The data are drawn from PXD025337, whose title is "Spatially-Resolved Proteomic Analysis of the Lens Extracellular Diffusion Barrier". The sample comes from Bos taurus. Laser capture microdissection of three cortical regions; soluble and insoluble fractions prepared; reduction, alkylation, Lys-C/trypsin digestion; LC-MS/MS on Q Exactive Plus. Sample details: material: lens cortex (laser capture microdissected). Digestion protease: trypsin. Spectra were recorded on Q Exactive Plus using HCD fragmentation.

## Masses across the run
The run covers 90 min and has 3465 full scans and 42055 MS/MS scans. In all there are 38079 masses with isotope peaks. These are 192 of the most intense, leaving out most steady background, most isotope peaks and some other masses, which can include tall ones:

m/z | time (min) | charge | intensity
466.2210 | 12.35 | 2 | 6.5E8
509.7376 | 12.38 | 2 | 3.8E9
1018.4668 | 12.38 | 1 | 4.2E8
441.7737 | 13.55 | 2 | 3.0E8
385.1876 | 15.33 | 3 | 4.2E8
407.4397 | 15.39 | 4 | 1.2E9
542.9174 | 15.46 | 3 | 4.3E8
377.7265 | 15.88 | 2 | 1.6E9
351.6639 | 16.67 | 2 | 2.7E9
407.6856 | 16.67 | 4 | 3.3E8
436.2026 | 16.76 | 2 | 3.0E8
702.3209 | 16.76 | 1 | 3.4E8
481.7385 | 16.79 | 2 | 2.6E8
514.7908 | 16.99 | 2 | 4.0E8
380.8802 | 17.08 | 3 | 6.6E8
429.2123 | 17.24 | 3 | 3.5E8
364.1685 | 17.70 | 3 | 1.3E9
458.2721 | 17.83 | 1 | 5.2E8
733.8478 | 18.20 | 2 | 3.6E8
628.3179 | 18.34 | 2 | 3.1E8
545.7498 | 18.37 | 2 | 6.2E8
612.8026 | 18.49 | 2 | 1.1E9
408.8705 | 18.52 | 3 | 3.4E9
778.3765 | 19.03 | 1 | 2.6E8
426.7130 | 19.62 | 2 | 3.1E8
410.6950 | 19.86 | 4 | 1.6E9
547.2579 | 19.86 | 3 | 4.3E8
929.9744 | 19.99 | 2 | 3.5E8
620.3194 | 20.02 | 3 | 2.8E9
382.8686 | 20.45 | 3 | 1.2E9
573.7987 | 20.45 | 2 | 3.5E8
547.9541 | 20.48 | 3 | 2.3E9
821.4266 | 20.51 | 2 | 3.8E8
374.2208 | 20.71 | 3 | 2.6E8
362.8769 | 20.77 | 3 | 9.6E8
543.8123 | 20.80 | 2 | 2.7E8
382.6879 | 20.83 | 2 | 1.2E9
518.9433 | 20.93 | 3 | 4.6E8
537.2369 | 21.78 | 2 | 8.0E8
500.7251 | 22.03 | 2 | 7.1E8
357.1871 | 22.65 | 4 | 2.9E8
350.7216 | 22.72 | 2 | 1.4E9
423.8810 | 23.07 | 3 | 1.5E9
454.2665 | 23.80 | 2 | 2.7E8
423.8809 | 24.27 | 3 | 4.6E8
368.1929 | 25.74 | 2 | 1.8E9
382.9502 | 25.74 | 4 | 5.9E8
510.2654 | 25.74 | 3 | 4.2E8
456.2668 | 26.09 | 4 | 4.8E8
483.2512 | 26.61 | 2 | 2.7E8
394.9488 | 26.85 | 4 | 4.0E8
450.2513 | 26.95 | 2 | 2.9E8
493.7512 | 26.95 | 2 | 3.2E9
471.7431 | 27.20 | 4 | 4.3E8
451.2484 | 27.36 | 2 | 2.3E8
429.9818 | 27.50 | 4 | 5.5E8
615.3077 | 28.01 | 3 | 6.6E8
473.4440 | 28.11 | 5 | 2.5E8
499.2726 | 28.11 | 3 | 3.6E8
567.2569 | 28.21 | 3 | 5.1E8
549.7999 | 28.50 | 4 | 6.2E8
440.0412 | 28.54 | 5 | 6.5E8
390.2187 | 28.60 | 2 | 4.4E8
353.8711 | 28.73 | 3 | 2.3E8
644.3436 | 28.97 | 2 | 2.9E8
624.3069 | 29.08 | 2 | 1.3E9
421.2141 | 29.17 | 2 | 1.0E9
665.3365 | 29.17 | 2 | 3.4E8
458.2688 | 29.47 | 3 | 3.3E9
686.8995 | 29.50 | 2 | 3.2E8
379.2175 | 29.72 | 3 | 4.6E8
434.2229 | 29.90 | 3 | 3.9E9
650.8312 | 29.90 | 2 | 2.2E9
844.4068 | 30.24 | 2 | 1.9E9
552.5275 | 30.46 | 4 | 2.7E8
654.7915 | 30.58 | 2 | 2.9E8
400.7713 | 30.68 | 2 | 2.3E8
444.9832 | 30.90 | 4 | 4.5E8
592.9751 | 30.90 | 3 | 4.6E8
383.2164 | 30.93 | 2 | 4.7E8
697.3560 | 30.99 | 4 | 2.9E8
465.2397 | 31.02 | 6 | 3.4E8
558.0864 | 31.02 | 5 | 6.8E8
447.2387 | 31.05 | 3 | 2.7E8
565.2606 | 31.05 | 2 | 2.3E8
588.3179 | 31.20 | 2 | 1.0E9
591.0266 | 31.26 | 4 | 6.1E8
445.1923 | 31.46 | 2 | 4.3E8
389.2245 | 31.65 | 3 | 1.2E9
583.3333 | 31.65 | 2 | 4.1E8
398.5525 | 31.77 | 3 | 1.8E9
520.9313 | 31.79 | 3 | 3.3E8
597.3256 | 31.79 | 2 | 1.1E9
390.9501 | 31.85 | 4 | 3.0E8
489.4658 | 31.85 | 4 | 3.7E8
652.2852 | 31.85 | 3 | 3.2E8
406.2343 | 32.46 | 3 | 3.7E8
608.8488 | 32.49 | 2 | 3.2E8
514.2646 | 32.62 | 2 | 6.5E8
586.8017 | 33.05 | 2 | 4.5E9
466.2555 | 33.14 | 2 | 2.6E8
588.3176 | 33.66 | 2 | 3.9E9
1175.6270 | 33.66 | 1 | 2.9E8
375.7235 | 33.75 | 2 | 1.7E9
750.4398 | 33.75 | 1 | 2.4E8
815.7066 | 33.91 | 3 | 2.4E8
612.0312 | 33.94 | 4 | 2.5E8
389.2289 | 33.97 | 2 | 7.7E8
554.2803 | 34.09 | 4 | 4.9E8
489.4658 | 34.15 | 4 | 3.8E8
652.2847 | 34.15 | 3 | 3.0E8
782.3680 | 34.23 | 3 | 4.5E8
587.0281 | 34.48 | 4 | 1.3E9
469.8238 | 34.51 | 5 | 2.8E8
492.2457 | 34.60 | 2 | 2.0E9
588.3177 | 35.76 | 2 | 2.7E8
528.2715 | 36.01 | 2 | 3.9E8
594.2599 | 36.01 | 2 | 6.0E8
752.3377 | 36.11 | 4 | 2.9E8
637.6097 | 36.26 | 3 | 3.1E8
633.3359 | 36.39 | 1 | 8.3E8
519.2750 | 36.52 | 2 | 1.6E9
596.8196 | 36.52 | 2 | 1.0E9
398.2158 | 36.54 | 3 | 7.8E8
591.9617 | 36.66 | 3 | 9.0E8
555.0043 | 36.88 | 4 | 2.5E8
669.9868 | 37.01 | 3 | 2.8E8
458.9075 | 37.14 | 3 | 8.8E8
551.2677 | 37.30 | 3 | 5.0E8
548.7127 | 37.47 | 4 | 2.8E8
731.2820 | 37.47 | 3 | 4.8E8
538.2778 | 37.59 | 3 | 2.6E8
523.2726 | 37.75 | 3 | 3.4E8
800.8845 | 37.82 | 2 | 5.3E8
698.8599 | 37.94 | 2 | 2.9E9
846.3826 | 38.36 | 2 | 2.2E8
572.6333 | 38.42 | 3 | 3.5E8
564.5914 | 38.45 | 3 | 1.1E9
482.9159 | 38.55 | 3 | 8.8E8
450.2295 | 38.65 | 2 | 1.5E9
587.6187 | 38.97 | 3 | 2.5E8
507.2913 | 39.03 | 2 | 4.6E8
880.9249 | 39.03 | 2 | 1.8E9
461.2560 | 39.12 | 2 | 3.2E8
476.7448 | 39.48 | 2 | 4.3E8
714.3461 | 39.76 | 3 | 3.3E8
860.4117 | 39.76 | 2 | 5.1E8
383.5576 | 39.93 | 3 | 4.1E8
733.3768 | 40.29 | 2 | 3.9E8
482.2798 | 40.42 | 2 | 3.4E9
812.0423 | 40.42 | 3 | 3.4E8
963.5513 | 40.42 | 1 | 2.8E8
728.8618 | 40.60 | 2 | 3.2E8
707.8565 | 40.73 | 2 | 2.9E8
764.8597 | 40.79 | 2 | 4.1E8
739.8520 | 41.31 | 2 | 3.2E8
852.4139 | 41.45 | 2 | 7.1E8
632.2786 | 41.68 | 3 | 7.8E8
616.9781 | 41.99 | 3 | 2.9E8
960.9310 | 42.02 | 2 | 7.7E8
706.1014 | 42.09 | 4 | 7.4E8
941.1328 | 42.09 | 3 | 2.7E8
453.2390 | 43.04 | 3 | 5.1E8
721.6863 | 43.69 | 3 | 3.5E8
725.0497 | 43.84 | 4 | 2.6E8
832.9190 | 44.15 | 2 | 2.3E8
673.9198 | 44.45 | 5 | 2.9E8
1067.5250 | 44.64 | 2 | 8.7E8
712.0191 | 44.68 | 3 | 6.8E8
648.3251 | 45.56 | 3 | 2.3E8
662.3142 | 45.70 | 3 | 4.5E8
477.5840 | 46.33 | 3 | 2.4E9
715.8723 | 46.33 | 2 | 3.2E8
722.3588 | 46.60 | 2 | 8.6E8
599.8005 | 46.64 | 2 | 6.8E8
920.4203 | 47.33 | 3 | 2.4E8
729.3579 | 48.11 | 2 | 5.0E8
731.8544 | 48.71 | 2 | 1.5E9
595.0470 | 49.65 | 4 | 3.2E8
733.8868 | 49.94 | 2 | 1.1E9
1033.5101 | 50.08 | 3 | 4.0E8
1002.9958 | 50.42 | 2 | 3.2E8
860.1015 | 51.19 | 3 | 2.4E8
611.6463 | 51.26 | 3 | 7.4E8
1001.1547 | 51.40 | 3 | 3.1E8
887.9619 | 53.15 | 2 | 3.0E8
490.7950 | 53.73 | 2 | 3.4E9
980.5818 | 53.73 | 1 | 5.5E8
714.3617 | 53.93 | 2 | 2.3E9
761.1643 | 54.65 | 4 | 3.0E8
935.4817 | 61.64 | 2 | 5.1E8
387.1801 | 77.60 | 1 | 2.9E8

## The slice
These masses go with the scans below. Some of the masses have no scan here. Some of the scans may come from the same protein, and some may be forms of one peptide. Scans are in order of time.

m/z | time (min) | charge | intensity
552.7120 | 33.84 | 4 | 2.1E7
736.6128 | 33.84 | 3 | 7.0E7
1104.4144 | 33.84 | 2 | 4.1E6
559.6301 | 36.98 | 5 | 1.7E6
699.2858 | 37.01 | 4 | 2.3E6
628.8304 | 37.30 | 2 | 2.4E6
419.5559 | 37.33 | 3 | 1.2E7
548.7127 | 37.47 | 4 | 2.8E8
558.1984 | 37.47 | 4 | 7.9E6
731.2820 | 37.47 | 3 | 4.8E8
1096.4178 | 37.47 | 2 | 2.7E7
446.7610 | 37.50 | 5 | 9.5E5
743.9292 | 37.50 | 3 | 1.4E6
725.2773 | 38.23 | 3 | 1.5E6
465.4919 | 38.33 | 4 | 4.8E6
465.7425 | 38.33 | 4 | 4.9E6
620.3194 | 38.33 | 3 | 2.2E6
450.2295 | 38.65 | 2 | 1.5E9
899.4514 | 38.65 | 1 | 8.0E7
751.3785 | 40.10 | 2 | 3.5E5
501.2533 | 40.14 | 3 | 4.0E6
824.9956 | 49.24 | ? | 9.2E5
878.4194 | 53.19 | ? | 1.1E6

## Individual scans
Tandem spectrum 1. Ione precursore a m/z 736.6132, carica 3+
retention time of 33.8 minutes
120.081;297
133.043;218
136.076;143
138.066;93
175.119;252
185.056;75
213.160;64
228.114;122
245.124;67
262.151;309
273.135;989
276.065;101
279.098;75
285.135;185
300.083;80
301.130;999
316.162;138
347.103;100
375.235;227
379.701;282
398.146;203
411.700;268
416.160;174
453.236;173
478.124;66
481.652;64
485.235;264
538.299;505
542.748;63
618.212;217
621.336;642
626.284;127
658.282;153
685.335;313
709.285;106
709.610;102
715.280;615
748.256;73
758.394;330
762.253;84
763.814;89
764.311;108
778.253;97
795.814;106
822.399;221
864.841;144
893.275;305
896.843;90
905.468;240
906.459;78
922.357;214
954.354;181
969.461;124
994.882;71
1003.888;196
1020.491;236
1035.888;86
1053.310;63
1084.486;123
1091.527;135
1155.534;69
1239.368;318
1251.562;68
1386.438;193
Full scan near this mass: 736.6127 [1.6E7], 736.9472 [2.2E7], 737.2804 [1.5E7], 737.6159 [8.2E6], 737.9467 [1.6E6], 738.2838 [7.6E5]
Possible identities:
1) HYDSDC[Carbamidomethyl]DC[Carbamidomethyl]ADFHM[Oxidation]YLSR	confident, 99%
From: Gamma-crystallin S (CRYGS, P06504)
Matched peaks:
120.08 → imm F
133.04 → imm C(cam)
136.08 → imm Y
175.12 → y1+
245.12 → y2-NH3+
262.15 → y2+
273.14 → a2+
276.07 → internal DC[Carbamidomethyl]
279.10 → internal YD
285.14 → internal FH
301.13 → b2+
347.10 → internal DC[Carbamidomethyl]A
375.24 → y3+
379.70 → y6-CH4SO++
398.15 → b3-H2O+
411.70 → y6++
416.16 → b3+
453.24 → y7-CH4SO++
478.12 → internal DSDC[Carbamidomethyl]
485.24 → y7++
538.30 → y4+
542.75 → y8++
618.21 → b5+
621.34 → y5-CH4SO+
626.28 → y10-CH4SO++
658.28 → y10++
685.34 → y5+
715.28 → precursor-CH4SO+++
758.39 → y6-CH4SO+
762.25 → b12++
763.81 → y12-CH4SO++
764.31 → y12-CH4SO++ M+1
778.25 → b6+
795.81 → y12++
822.40 → y6+
864.84 → y14-CH4SO++
893.28 → b7+
896.84 → y14++
905.47 → y7-CH4SO+
922.36 → y15-CH4SO++
954.35 → y15++
969.46 → y7+
1003.89 → y16-CH4SO++
1020.49 → y8-CH4SO+
1035.89 → y16++
1053.31 → b8+
1084.49 → y8+
1091.53 → y9-CH4SO+
1155.53 → y9+
1239.37 → b10+
1251.56 → y10-CH4SO+
1386.44 → b11+

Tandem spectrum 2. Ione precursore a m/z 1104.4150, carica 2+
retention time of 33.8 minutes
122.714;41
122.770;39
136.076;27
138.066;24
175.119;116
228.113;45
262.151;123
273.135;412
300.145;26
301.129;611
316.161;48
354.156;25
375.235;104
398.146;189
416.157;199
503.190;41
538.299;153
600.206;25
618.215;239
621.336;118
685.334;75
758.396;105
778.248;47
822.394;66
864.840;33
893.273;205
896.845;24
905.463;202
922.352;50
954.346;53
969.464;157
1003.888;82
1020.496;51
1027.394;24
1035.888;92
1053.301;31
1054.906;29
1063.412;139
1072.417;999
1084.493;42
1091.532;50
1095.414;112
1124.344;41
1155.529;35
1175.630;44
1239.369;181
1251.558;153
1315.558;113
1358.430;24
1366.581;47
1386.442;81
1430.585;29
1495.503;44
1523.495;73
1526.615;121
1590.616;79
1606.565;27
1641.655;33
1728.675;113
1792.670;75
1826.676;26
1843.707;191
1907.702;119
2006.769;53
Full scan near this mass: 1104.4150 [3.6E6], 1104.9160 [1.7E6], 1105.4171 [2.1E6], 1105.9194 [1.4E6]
Same neutral mass as scan 1, at another charge and at about the same time. Shared peaks include scan 1's y5+, y6+, y7+, y8+, y9+, y14++, y15++ and y16++.
Possible identities:
1) HYDSDC[Carbamidomethyl]DC[Carbamidomethyl]ADFHM[Oxidation]YLSR	confident, 99%
From: Gamma-crystallin S (CRYGS, P06504)
Matched peaks:
136.08 → imm Y
175.12 → y1+
262.15 → y2+
273.14 → a2+
301.13 → b2+
375.24 → y3+
398.15 → b3-H2O+
416.16 → b3+
503.19 → b4+
538.30 → y4+
600.21 → b5-H2O+
618.22 → b5+
621.34 → y5-CH4SO+
685.33 → y5+
758.40 → y6-CH4SO+
778.25 → b6+
822.39 → y6+
864.84 → y14-CH4SO++
893.27 → b7+
896.85 → y14++
905.46 → y7-CH4SO+
922.35 → y15-CH4SO++
954.35 → y15++
969.46 → y7+
1003.89 → y16-CH4SO++
1020.50 → y8-CH4SO+
1035.89 → y16++
1053.30 → b8+
1072.42 → precursor-CH4SO++
1084.49 → y8+
1091.53 → y9-CH4SO+
1095.41 → precursor-H2O++
1124.34 → b9+
1155.53 → y9+
1239.37 → b10+
1251.56 → y10-CH4SO+
1315.56 → y10+
1366.58 → y11-CH4SO+
1386.44 → b11+
1430.59 → y11+
1495.50 → a12+
1523.50 → b12+
1526.62 → y12-CH4SO+
1590.62 → y12+
1728.68 → y14-CH4SO+
1792.67 → y14+
1843.71 → y15-CH4SO+
1907.70 → y15+
2006.77 → y16-CH4SO+

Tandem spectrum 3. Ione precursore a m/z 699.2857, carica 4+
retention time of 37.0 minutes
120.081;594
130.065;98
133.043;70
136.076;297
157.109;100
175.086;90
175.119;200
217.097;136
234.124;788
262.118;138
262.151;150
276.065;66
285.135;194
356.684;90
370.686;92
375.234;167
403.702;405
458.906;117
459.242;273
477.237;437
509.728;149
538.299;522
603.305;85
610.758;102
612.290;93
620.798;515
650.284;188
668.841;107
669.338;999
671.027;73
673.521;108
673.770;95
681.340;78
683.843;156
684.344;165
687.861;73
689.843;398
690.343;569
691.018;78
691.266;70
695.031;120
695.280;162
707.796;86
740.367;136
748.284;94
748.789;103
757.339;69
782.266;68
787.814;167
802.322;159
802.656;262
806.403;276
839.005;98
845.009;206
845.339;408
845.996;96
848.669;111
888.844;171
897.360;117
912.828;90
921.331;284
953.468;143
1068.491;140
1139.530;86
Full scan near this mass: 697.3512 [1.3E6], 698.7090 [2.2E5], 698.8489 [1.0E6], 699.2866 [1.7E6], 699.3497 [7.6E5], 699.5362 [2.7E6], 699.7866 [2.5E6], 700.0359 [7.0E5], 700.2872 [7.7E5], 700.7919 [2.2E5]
Compared with scan 1, the neutral mass is about 586.30 Da heavier. Shared peaks include that scan's y1+, y2+, y3+ and y4+.
Possible identities:
1) NFQGRHYDSDC[Carbamidomethyl]DC[Carbamidomethyl]ADFHMYLSR	confident, 99%
From: Gamma-crystallin S (CRYGS, P06504)
Matched peaks:
120.08 → imm F
133.04 → imm C(cam)
136.08 → imm Y
157.11 → y1-H2O+
175.12 → y1+
234.12 → a2+
262.12 → b2+
262.15 → y2+
276.07 → internal DC[Carbamidomethyl]
285.14 → internal FH
370.69 → b6++
375.23 → y3+
403.70 → y6++
477.24 → y7++
509.73 → b8++
538.30 → y4+
603.31 → b5+
610.76 → b10++
650.28 → y10++
669.34 → y5+
695.03 → precursor-NH3++++
695.28 → precursor-NH3++++ M+1
707.80 → y11++
740.37 → b6+
748.28 → b12++
748.79 → b12++ M+1
787.81 → y12++
802.32 → y19+++
802.66 → y19+++ M+1
806.40 → y6+
888.84 → y14++
912.83 → b15-NH3++
921.33 → b15++
953.47 → y7+
1068.49 → y8+
1139.53 → y9+

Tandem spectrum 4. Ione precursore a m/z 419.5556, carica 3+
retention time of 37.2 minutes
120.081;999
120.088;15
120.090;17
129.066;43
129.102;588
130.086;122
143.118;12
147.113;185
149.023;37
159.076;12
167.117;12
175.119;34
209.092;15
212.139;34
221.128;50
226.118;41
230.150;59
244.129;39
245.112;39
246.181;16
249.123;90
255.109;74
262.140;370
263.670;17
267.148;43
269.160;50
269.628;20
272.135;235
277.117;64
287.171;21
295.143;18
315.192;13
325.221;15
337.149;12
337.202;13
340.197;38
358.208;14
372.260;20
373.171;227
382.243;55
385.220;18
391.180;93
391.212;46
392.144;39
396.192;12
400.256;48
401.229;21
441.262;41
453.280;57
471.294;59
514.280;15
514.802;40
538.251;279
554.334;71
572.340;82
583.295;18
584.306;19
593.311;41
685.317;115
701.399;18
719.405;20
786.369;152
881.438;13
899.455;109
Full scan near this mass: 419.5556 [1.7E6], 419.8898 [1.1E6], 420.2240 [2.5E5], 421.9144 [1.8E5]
Possible identities:
1) AGTKITFFEDK	confident, 99%
From: Gamma-crystallin S (CRYGS, P06504)
Matched peaks:
120.08 → imm F
129.07 → b2+
129.10 → y1-H2O+
130.09 → y1-NH3+
147.11 → y1+
159.08 → internal GT
212.14 → internal TK-H2O
221.13 → internal TF-CO
230.15 → internal TK
244.13 → y2-H2O+
245.11 → y2-NH3+
249.12 → internal TF
262.14 → y2+
267.15 → internal FF-CO
269.16 → internal GTK-H2O
269.63 → y4++
277.12 → internal FE
287.17 → internal GTK
295.14 → internal FF
340.20 → b4-H2O+
358.21 → b4+
373.17 → y3-H2O+
391.18 → y3+
392.14 → internal FED
396.19 → internal TFF
400.26 → internal GTKI
453.28 → b5-H2O+
471.29 → b5+
514.28 → y8++
538.25 → y4+
554.33 → b6-H2O+
572.34 → b6+
584.31 → y10-H2O++
593.31 → y10++
685.32 → y5+
701.40 → b7-H2O+
719.41 → b7+
786.37 → y6+
881.44 → y7-H2O+
899.46 → y7+

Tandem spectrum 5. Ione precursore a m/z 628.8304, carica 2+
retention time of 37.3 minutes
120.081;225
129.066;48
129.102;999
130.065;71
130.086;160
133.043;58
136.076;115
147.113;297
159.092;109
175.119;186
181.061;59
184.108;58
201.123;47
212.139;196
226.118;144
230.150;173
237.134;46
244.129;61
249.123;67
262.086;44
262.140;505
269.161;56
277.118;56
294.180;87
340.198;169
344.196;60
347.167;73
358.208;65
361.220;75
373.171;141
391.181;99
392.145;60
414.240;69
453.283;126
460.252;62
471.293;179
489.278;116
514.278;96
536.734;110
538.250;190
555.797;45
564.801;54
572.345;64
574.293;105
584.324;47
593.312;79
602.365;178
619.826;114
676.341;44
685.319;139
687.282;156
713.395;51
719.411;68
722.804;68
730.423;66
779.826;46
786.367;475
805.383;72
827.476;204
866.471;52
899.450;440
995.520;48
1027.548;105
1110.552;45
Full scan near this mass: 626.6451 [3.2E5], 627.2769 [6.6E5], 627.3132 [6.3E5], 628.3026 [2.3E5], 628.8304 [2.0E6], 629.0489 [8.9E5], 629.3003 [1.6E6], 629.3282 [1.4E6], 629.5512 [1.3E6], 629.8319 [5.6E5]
Same neutral mass as scan 4, in a different charge state and at about the same time. Shared peaks include scan 4's y2+, y3+, y4+, y5+, y6+, y7+, y8++ and y10++.
Possible identities:
1) AGTKITFFEDK	confident, 99%
From: Gamma-crystallin S (CRYGS, P06504)
Matched peaks:
120.08 → imm F
129.07 → b2+
129.10 → y1-H2O+
130.09 → y1-NH3+
147.11 → y1+
212.14 → internal TK-H2O
230.15 → internal TK
244.13 → y2-H2O+
249.12 → internal TF
262.14 → y2+
277.12 → internal FE
340.20 → b4-H2O+
358.21 → b4+
373.17 → y3-H2O+
391.18 → y3+
392.15 → internal FED
453.28 → b5-H2O+
471.29 → b5+
514.28 → y8++
538.25 → y4+
555.80 → y9-H2O++
564.80 → y9++
572.35 → b6+
593.31 → y10++
619.83 → precursor-H2O++
685.32 → y5+
719.41 → b7+
786.37 → y6+
866.47 → b8+
899.45 → y7+
995.52 → b9+
1027.55 → y8+
1110.55 → b10+
Likely interfering peptide: GEYRHWNEWDANQPQLQSVR/4 at m/z 629.05, with y1+ 175.12, y3+ 361.22, y4+ 489.28, y5+ 602.37, y6+ 730.42, y7+ 827.48

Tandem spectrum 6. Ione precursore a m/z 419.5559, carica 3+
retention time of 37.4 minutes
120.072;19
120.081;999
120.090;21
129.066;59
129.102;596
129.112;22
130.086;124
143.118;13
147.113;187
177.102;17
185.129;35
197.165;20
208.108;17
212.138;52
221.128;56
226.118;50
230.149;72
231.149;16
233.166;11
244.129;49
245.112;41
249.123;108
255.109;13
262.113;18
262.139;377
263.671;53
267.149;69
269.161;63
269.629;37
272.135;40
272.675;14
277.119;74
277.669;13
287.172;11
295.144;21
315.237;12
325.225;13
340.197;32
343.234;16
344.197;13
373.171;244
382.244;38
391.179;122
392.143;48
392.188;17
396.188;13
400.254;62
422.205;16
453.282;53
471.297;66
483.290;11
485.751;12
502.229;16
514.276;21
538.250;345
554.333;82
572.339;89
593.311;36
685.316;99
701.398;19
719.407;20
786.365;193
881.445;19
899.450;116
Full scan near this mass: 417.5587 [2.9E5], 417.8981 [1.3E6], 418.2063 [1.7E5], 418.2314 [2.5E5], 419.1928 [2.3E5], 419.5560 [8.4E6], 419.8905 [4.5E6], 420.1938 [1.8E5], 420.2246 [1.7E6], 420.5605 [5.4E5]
Same neutral mass as scan 5, at another charge and at about the same time. Shared peaks include that scan's y2+, y3+, y4+, y5+, y6+, y7+, y8++ and y10++.
Possible identities:
1) AGTKITFFEDK	confident, 99%
From: Gamma-crystallin S (CRYGS, P06504)
Matched peaks:
120.08 → imm F
129.07 → b2+
129.10 → y1-H2O+
130.09 → y1-NH3+
147.11 → y1+
212.14 → internal TK-H2O
221.13 → internal TF-CO
230.15 → internal TK
244.13 → y2-H2O+
245.11 → y2-NH3+
249.12 → internal TF
262.14 → y2+
267.15 → internal FF-CO
269.16 → internal GTK-H2O
269.63 → y4++
277.12 → internal FE
277.67 → b6-H2O++
287.17 → internal GTK
295.14 → internal FF
325.23 → internal TKI-H2O
340.20 → b4-H2O+
343.23 → internal TKI
373.17 → y3-H2O+
391.18 → y3+
392.14 → internal FED
400.25 → internal GTKI
453.28 → b5-H2O+
471.30 → b5+
514.28 → y8++
538.25 → y4+
554.33 → b6-H2O+
572.34 → b6+
593.31 → y10++
685.32 → y5+
701.40 → b7-H2O+
719.41 → b7+
786.37 → y6+
881.45 → y7-H2O+
899.45 → y7+

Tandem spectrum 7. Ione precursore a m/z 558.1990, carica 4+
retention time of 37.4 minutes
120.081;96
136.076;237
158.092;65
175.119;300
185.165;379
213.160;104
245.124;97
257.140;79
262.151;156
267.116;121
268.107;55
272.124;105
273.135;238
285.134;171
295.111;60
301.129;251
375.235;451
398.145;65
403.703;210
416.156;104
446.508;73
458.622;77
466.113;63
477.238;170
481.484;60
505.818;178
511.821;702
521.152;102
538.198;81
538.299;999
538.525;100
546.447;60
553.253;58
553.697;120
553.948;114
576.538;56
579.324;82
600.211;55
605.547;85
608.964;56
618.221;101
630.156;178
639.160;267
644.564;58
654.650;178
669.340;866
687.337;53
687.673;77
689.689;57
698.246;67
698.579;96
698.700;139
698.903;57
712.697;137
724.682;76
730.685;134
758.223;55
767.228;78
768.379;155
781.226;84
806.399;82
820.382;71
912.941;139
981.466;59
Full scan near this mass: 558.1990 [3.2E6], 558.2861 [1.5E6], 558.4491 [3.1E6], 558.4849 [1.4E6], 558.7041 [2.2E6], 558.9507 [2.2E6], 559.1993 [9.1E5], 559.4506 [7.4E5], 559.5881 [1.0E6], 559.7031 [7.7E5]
Against scan 1, the neutral mass is about 21.95 Da heavier. Shared peaks include scan 1's b2+, b3+, b5+, y1+, y2+, y3+ and y4+.
Possible identities:
1) HYDSDC[Carbamidomethyl]DC[Carbamidomethyl]ADFHMYLSR with a calcium ion in place of two protons (+37.947 Da); the site is not settled	probable, 90%
From: Gamma-crystallin S (CRYGS, P06504)
Matched peaks:
120.08 → imm F
136.08 → imm Y
158.09 → y1-NH3+
175.12 → y1+
245.12 → y2-NH3+
257.14 → internal FH-CO
262.15 → y2+
267.12 → internal MY-CO
273.14 → a2+
285.13 → internal FH
295.11 → internal MY
301.13 → b2+
375.24 → y3+
398.15 → b3-H2O+
403.70 → y6++
416.16 → b3+
466.11 → b7++
477.24 → y7++
521.15 → b12+++
538.20 → y12+++
538.30 → y4+
553.70 → precursor-H2O++++
553.95 → precursor-NH3++++
576.54 → y13+++
600.21 → b5-H2O+
605.55 → y14+++
618.22 → b5+
630.16 → b10-H2O++
639.16 → b10++
669.34 → y5+
698.25 → y16+++
698.58 → y16+++ M+1
712.70 → b11++
781.23 → b12++
806.40 → y6+

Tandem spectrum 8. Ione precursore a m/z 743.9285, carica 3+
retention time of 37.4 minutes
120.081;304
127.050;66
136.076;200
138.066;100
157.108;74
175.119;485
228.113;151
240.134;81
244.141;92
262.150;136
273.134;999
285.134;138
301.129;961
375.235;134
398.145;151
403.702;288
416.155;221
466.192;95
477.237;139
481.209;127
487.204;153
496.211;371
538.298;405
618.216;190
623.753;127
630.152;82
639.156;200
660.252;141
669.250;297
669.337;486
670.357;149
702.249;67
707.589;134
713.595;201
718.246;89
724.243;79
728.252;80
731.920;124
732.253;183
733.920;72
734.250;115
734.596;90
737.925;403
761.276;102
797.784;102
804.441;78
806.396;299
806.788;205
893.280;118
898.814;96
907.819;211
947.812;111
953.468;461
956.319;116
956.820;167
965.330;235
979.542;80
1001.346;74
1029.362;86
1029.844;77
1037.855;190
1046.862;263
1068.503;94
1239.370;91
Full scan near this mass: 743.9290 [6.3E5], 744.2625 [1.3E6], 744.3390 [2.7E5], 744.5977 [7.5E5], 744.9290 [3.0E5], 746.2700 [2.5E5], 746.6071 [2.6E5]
The same neutral mass as scan 7, in a different charge state and at about the same time. A modification may sit on another residue here, which would move the fragments between the two sites. The peaks in common include that scan's y1+, y2+, y3+, y4+, y5+, y6+, y6++ and y7++.
Possible identities:
1) HYDSDC[Carbamidomethyl]DC[Carbamidomethyl]ADFHMYLSR + a calcium ion in place of two protons (+37.947 Da) (site open)	probable, 90%
From: Gamma-crystallin S (CRYGS, P06504)
Matched peaks:
120.08 → imm F
136.08 → imm Y
157.11 → y1-H2O+
175.12 → y1+
244.14 → y2-H2O+
262.15 → y2+
273.13 → a2+
285.13 → internal FH
301.13 → b2+
375.24 → y3+
398.15 → b3-H2O+
403.70 → y6++
416.16 → b3+
477.24 → y7++
538.30 → y4+
618.22 → b5+
630.15 → b10-H2O++
639.16 → b10++
660.25 → y10-H2O++
669.34 → y5+
737.93 → precursor-H2O+++
797.78 → y12-H2O++
806.40 → y6+
806.79 → y12++
893.28 → b7+
898.81 → y14-H2O++
907.82 → y14++
953.47 → y7+
956.32 → y15-H2O++
956.82 → y15-NH3++
965.33 → y15++
1037.86 → y16-H2O++
1046.86 → y16++

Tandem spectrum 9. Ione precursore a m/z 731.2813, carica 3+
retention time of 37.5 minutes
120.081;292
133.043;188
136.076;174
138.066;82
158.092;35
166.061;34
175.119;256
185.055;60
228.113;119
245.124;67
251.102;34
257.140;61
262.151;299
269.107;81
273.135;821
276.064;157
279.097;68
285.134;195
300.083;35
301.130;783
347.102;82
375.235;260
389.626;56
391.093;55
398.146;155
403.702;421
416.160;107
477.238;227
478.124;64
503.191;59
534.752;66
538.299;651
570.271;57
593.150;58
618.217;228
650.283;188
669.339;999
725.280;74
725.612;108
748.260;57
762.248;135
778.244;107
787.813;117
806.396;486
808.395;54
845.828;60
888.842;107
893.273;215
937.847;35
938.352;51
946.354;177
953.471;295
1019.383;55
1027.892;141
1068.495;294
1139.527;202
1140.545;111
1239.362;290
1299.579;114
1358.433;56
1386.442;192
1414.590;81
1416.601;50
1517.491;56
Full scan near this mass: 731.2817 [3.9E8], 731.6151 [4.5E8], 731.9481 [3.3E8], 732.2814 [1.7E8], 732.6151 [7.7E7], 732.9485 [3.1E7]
Against scan 2, the neutral mass is about 15.99 Da lighter. Recurring here: that scan's b6+, b7+, b10+, b11+, y1+, y2+, y3+ and y4+. Shifted by that mass: scan 2's y5+ to 669.34, y6+ to 806.40, y7+ to 953.47, y8+ to 1068.50, y9+ to 1139.53.
Possible identities:
1) HYDSDC[Carbamidomethyl]DC[Carbamidomethyl]ADFHMYLSR	confident, 99%
From: Gamma-crystallin S (CRYGS, P06504)
Matched peaks:
120.08 → imm F
133.04 → imm C(cam)
136.08 → imm Y
158.09 → y1-NH3+
175.12 → y1+
245.12 → y2-NH3+
251.10 → internal YD-CO
257.14 → internal FH-CO
262.15 → y2+
269.11 → internal HM
273.14 → a2+
276.06 → internal DC[Carbamidomethyl]
279.10 → internal YD
285.13 → internal FH
301.13 → b2+
347.10 → internal DC[Carbamidomethyl]A
375.24 → y3+
389.63 → b6++
391.09 → internal DC[Carbamidomethyl]D
398.15 → b3-H2O+
403.70 → y6++
416.16 → b3+
477.24 → y7++
478.12 → internal DSDC[Carbamidomethyl]
503.19 → b4+
534.75 → y8++
538.30 → y4+
570.27 → y9++
618.22 → b5+
650.28 → y10++
669.34 → y5+
725.28 → precursor-H2O+++
725.61 → precursor-NH3+++
762.25 → b12++
778.24 → b6+
787.81 → y12++
806.40 → y6+
888.84 → y14++
893.27 → b7+
937.85 → y15-NH3++
938.35 → y15-NH3++ M+1
946.35 → y15++
953.47 → y7+
1019.38 → y16-NH3++
1027.89 → y16++
1068.50 → y8+
1139.53 → y9+
1239.36 → b10+
1299.58 → y10+
1358.43 → a11+
1386.44 → b11+
1414.59 → y11+

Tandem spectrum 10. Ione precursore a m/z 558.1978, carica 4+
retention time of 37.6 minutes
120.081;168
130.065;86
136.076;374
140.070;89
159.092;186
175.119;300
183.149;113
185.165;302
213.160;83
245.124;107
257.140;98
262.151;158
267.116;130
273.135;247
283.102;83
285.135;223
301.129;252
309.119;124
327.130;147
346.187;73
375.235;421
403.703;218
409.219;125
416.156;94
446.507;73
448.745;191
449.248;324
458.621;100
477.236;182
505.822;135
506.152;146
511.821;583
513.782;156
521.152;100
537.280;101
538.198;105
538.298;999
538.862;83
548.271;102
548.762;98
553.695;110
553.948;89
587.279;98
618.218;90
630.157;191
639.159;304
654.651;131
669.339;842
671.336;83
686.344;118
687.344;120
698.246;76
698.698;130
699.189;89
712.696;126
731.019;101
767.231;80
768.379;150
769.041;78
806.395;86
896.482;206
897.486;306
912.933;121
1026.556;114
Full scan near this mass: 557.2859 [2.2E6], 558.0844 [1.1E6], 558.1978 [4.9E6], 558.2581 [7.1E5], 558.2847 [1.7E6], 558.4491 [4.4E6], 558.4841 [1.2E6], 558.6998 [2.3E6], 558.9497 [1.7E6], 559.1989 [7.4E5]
Same neutral mass as scan 8, at another charge and at about the same time. A modification may sit on another residue here, which would move the fragments between the two sites. Shared peaks include scan 8's y1+, y2+, y3+, y4+, y5+, y6+, y6++ and y7++.
Possible identities:
1) HYDSDC[Carbamidomethyl]DC[Carbamidomethyl]ADFHMYLSR with a calcium ion in place of two protons (+37.947 Da); the site is not settled	probable, 90%
From: Gamma-crystallin S (CRYGS, P06504)
Matched peaks:
120.08 → imm F
136.08 → imm Y
175.12 → y1+
245.12 → y2-NH3+
257.14 → internal FH-CO
262.15 → y2+
273.14 → a2+
285.14 → internal FH
301.13 → b2+
375.24 → y3+
403.70 → y6++
416.16 → b3+
477.24 → y7++
521.15 → b12+++
538.20 → y12+++
538.30 → y4+
553.70 → precursor-H2O++++
553.95 → precursor-H2O++++ M+1
618.22 → b5+
630.16 → b10-H2O++
639.16 → b10++
669.34 → y5+
698.25 → y16+++
712.70 → b11++
806.40 → y6+

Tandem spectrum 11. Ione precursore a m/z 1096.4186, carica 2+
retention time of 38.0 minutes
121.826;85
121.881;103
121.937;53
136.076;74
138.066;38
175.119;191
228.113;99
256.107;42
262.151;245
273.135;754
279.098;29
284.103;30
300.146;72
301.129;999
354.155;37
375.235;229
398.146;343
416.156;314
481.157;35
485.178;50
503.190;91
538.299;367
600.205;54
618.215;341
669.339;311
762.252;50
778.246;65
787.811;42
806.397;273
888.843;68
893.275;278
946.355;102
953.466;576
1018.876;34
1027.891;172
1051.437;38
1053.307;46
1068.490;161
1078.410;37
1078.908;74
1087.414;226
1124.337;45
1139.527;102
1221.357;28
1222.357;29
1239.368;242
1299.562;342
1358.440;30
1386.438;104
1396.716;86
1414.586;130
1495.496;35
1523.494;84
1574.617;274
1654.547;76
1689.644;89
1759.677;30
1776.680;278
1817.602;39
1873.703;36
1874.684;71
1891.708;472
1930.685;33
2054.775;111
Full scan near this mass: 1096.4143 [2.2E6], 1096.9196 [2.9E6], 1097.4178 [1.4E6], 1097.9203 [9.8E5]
The same neutral mass as scan 9, at another charge and at about the same time. Recurring here: that scan's y8+, y9+, y10+, y11+, y12++, y14++, y15++ and y16++.
Possible identities:
1) HYDSDC[Carbamidomethyl]DC[Carbamidomethyl]ADFHMYLSR	confident, 99%
From: Gamma-crystallin S (CRYGS, P06504)
Matched peaks:
136.08 → imm Y
175.12 → y1+
262.15 → y2+
273.14 → a2+
279.10 → internal YD
301.13 → b2+
375.24 → y3+
398.15 → b3-H2O+
416.16 → b3+
481.16 → internal YDSD
485.18 → b4-H2O+
503.19 → b4+
538.30 → y4+
600.21 → b5-H2O+
618.22 → b5+
669.34 → y5+
762.25 → b12++
778.25 → b6+
787.81 → y12++
806.40 → y6+
888.84 → y14++
893.28 → b7+
946.36 → y15++
953.47 → y7+
1018.88 → y16-H2O++
1027.89 → y16++
1053.31 → b8+
1068.49 → y8+
1087.41 → precursor-H2O++
1124.34 → b9+
1139.53 → y9+
1221.36 → b10-H2O+
1222.36 → b10-H2O+ M+1
1239.37 → b10+
1299.56 → y10+
1358.44 → a11+
1386.44 → b11+
1414.59 → y11+
1495.50 → a12+
1523.49 → b12+
1574.62 → y12+
1654.55 → b13+
1689.64 → y13+
1776.68 → y14+
1817.60 → b14+
1873.70 → y15-H2O+
1874.68 → y15-NH3+
1891.71 → y15+
1930.69 → b15+
2054.78 → y16+

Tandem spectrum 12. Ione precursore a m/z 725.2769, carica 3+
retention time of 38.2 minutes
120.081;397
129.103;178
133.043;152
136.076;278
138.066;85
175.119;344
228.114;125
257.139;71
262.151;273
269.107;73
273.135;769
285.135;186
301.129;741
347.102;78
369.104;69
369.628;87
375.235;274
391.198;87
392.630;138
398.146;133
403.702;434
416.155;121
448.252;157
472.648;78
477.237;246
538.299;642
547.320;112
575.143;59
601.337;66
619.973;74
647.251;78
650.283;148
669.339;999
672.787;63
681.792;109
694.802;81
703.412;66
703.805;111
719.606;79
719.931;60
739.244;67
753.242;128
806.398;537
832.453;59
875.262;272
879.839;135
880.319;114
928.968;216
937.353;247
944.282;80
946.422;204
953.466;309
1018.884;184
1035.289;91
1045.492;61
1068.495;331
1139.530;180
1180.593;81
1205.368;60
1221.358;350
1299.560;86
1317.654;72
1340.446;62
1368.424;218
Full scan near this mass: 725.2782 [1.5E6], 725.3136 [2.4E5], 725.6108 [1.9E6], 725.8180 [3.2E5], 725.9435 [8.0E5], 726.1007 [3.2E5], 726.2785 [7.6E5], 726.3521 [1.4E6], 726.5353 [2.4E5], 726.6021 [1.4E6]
Possible identities:
1) HYDSD[Dehydrated]C[Carbamidomethyl]DC[Carbamidomethyl]ADFHMYLSR	unlikely, 35%
2) HYDSDC[Carbamidomethyl]D[Dehydrated]C[Carbamidomethyl]ADFHMYLSR	unlikely, 35%
3) HYDS[Dehydrated]DC[Carbamidomethyl]DC[Carbamidomethyl]ADFHMYLSR	unlikely, 20%
The peaks do not settle the modification site.
From: Gamma-crystallin S (CRYGS, P06504)
Matched peaks for the leading candidate:
120.08 → imm F
133.04 → imm C(cam)
136.08 → imm Y
175.12 → y1+
257.14 → internal FH-CO
262.15 → y2+
269.11 → internal HM
273.14 → a2+
285.14 → internal FH
301.13 → b2+
347.10 → internal DC[Carbamidomethyl]A
375.24 → y3+
398.15 → b3-H2O+
403.70 → y6++
416.16 → b3+
477.24 → y7++
538.30 → y4+
650.28 → y10++
669.34 → y5+
719.61 → precursor-NH3+++
753.24 → b12++
806.40 → y6+
875.26 → b7+
879.84 → y14++
937.35 → y15++
953.47 → y7+
1018.88 → y16++
1035.29 → b8+
1068.50 → y8+
1139.53 → y9+
1221.36 → b10+
1299.56 → y10+
1368.42 → b11+

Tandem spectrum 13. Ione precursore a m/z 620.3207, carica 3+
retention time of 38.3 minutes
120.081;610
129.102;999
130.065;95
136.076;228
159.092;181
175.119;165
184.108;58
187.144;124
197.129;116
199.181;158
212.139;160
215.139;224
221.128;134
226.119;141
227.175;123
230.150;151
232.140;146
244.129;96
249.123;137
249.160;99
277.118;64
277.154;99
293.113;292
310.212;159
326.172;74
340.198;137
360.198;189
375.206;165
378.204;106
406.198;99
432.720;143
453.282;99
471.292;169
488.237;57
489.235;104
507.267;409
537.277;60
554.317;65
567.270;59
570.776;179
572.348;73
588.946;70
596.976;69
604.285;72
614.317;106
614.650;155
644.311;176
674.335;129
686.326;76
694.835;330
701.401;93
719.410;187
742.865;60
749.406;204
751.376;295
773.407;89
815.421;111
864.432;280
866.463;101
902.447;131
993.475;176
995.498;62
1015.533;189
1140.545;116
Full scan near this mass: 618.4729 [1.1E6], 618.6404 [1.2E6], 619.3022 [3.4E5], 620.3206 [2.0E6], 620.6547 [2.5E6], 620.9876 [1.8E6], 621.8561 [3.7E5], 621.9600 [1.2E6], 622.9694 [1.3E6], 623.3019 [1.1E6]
Compared with scan 5, the neutral mass is about 602.29 Da heavier. Recurring here: that scan's b5+ and b7+. Shifted by that mass, divided by the ion's charge: scan 5's y1+ to 749.41 (y6+ here), y2+ to 864.43 (y7+ here), y3+ to 993.48 (y8+ here), y4+ to 1140.55 (y9+ here), y8++ to 815.42 (y13++ here).
Possible identities:
1) AGTKITFFEDKNFQGR	confident, 99%
From: Gamma-crystallin S (CRYGS, P06504)
Matched peaks:
120.08 → imm F
175.12 → y1+
187.14 → internal IT-CO
197.13 → internal IT-H2O
212.14 → internal TK-H2O
215.14 → internal IT
221.13 → internal TF-CO
230.15 → internal TK
232.14 → y2+
244.13 → internal DK
249.12 → internal TF
277.12 → internal FE
340.20 → b4-H2O+
360.20 → y3+
375.21 → y6++
432.72 → y7++
453.28 → b5-H2O+
471.29 → b5+
488.24 → y8-H2O++
507.27 → y4+
570.78 → y9++
604.29 → y5-NH3+
614.32 → precursor-H2O+++
614.65 → precursor-NH3+++
644.31 → y10++
686.33 → y11-NH3++
694.84 → y11++
701.40 → b7-H2O+
719.41 → b7+
742.87 → y12-NH3++
749.41 → y6+
751.38 → y12++
815.42 → y13++
864.43 → y7+
993.48 → y8+
1140.55 → y9+

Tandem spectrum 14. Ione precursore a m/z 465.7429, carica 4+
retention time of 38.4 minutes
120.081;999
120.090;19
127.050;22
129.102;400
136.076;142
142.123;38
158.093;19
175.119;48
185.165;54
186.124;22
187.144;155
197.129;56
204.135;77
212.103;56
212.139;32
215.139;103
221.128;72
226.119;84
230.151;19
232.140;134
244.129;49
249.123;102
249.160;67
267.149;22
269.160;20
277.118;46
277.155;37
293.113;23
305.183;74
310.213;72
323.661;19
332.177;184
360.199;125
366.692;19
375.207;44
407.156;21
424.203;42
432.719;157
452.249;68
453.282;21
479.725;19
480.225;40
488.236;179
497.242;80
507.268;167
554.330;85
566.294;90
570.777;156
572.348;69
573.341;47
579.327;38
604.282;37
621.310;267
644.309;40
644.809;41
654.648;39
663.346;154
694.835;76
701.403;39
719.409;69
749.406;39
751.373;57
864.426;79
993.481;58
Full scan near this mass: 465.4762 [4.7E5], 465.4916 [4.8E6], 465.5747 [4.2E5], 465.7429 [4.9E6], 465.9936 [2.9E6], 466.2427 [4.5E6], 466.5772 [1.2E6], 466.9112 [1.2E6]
Possible identities:
1) AGTKITFFEDKNFQGR isolated at M+1	confident, 99%
From: Gamma-crystallin S (CRYGS, P06504)
Matched peaks:
120.08 → imm F
158.09 → y1-NH3+
175.12 → y1+
187.14 → internal IT-CO
197.13 → internal IT-H2O
212.10 → b3-H2O+
212.14 → internal TK-H2O
215.14 → internal IT
221.13 → internal TF-CO
230.15 → internal TK
232.14 → y2+
244.13 → internal DK
249.12 → internal TF
277.12 → internal FE
360.20 → y3+
366.69 → y6-NH3++
375.21 → y6++
424.20 → y7-NH3++
432.72 → y7++
453.28 → b5-H2O+
488.24 → y8-H2O++
497.24 → y8++
507.27 → y4+
554.33 → b6-H2O+
570.78 → y9++
604.28 → y5-NH3+
621.31 → y5+
644.31 → y10++
644.81 → y10++ M+1
694.84 → y11++
701.40 → b7-H2O+
719.41 → b7+
749.41 → y6+
751.37 → y12++
864.43 → y7+
993.48 → y8+

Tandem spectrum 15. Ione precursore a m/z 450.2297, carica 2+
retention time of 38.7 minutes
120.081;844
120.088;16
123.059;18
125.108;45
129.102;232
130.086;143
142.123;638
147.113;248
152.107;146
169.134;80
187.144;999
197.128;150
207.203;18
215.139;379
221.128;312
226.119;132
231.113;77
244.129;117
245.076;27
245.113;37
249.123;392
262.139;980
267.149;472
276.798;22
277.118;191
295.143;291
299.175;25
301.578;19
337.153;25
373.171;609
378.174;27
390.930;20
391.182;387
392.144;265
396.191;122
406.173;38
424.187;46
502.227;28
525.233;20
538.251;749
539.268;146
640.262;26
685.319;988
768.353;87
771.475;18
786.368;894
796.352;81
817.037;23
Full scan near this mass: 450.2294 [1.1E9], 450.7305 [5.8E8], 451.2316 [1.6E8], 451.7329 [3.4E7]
Relative to scan 4, the neutral mass is about 357.20 Da lighter. Shared peaks include scan 4's y1+, y2+, y3+, y4+, y5+ and y6+. Shifted by that mass: scan 4's b6+ to 215.14 (b2+ here).
Possible identities:
1) ITFFEDK	confident, 99%
From: Gamma-crystallin S (CRYGS, P06504)
Matched peaks:
120.08 → imm F
129.10 → y1-H2O+
130.09 → y1-NH3+
147.11 → y1+
187.14 → a2+
197.13 → b2-H2O+
215.14 → b2+
221.13 → internal TF-CO
231.11 → internal TF-H2O
244.13 → y2-H2O+
245.08 → internal ED
245.11 → y2-NH3+
249.12 → internal TF
262.14 → y2+
267.15 → internal FF-CO
277.12 → internal FE
295.14 → internal FF
373.17 → y3-H2O+
391.18 → y3+
392.14 → internal FED
396.19 → internal TFF
406.17 → internal FFE-H2O
424.19 → internal FFE
525.23 → internal TFFE
538.25 → y4+
685.32 → y5+
768.35 → y6-H2O+
786.37 → y6+

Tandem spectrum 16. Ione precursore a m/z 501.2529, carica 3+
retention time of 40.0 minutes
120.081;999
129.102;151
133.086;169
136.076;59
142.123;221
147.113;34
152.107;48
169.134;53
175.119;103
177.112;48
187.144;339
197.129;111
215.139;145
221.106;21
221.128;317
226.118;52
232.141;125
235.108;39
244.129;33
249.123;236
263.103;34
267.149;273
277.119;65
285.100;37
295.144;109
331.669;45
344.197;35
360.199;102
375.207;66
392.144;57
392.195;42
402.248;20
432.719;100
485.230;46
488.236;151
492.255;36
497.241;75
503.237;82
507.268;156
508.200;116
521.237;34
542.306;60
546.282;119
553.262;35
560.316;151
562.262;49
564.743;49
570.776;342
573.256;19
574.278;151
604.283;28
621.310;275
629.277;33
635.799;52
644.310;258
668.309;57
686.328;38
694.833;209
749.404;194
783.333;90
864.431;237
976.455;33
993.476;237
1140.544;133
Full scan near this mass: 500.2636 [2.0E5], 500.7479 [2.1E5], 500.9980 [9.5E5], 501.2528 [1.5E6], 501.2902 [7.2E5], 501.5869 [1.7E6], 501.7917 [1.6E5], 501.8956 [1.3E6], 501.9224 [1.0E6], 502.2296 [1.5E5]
Compared with scan 13, the neutral mass is about 357.20 Da lighter. The peaks in common include that scan's y6++, y7+, y7++, y8+, y9+, y9++, y10++ and y11++.
Possible identities:
1) ITFFEDKNFQGR	confident, 99%
From: Gamma-crystallin S (CRYGS, P06504)
Matched peaks:
120.08 → imm F
175.12 → y1+
187.14 → a2+
197.13 → b2-H2O+
215.14 → b2+
221.13 → internal TF-CO
232.14 → y2+
244.13 → internal DK
249.12 → internal TF
267.15 → internal FF-CO
277.12 → internal FE
295.14 → internal FF
344.20 → b3-H2O+
360.20 → y3+
375.21 → y6++
392.14 → internal FED
432.72 → y7++
488.24 → y8-H2O++
497.24 → y8++
507.27 → y4+
562.26 → y9-NH3++
570.78 → y9++
604.28 → y5-NH3+
621.31 → y5+
644.31 → y10++
694.83 → y11++
749.40 → y6+
864.43 → y7+
976.46 → y8-NH3+
993.48 → y8+
1140.54 → y9+

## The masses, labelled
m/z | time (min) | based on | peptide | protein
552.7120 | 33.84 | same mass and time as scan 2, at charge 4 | HYDSDC[Carbamidomethyl]DC[Carbamidomethyl]ADFHM[Oxidation]YLSR | CRYGS
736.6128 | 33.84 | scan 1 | HYDSDC[Carbamidomethyl]DC[Carbamidomethyl]ADFHM[Oxidation]YLSR | CRYGS
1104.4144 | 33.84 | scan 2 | HYDSDC[Carbamidomethyl]DC[Carbamidomethyl]ADFHM[Oxidation]YLSR | CRYGS
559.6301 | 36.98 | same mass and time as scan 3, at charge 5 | NFQGRHYDSDC[Carbamidomethyl]DC[Carbamidomethyl]ADFHMYLSR | CRYGS
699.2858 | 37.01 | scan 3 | NFQGRHYDSDC[Carbamidomethyl]DC[Carbamidomethyl]ADFHMYLSR | CRYGS
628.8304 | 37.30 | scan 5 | AGTKITFFEDK | CRYGS
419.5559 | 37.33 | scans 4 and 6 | AGTKITFFEDK | CRYGS
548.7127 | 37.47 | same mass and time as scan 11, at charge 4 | HYDSDC[Carbamidomethyl]DC[Carbamidomethyl]ADFHMYLSR | CRYGS
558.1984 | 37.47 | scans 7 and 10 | HYDSDC[Carbamidomethyl]DC[Carbamidomethyl]ADFHMYLSR with a calcium ion in place of two protons (+37.947 Da) (unlocalised) | CRYGS
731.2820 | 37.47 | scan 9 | HYDSDC[Carbamidomethyl]DC[Carbamidomethyl]ADFHMYLSR | CRYGS
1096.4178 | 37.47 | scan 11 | HYDSDC[Carbamidomethyl]DC[Carbamidomethyl]ADFHMYLSR | CRYGS
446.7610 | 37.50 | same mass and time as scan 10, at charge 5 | HYDSDC[Carbamidomethyl]DC[Carbamidomethyl]ADFHMYLSR with a calcium ion in place of two protons (+37.947 Da) (unlocalised) | CRYGS
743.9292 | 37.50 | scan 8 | HYDSDC[Carbamidomethyl]DC[Carbamidomethyl]ADFHMYLSR plus a calcium ion in place of two protons (+37.947 Da), site not determined | CRYGS
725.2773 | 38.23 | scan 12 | HYDSD[Dehydrated]C[Carbamidomethyl]DC[Carbamidomethyl]ADFHMYLSR (site uncertain) | CRYGS
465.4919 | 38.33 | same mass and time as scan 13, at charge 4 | AGTKITFFEDKNFQGR | CRYGS
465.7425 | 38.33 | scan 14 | AGTKITFFEDKNFQGR isolated at M+1 | CRYGS
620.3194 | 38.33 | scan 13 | AGTKITFFEDKNFQGR | CRYGS
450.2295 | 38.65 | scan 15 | ITFFEDK | CRYGS
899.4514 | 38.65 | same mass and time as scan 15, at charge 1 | ITFFEDK | CRYGS
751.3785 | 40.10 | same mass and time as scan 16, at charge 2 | ITFFEDKNFQGR | CRYGS
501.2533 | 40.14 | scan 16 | ITFFEDKNFQGR | CRYGS
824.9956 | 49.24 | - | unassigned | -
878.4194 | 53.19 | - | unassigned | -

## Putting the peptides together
- Scans 1, 2, 3, 4, 5, 6, 7, 8, 9, 10, 11, 12, 13, 14, 15 and 16: 6 peptides of Gamma-crystallin S (CRYGS, P06504). These scans cover residues 4-36 of its 178 residues.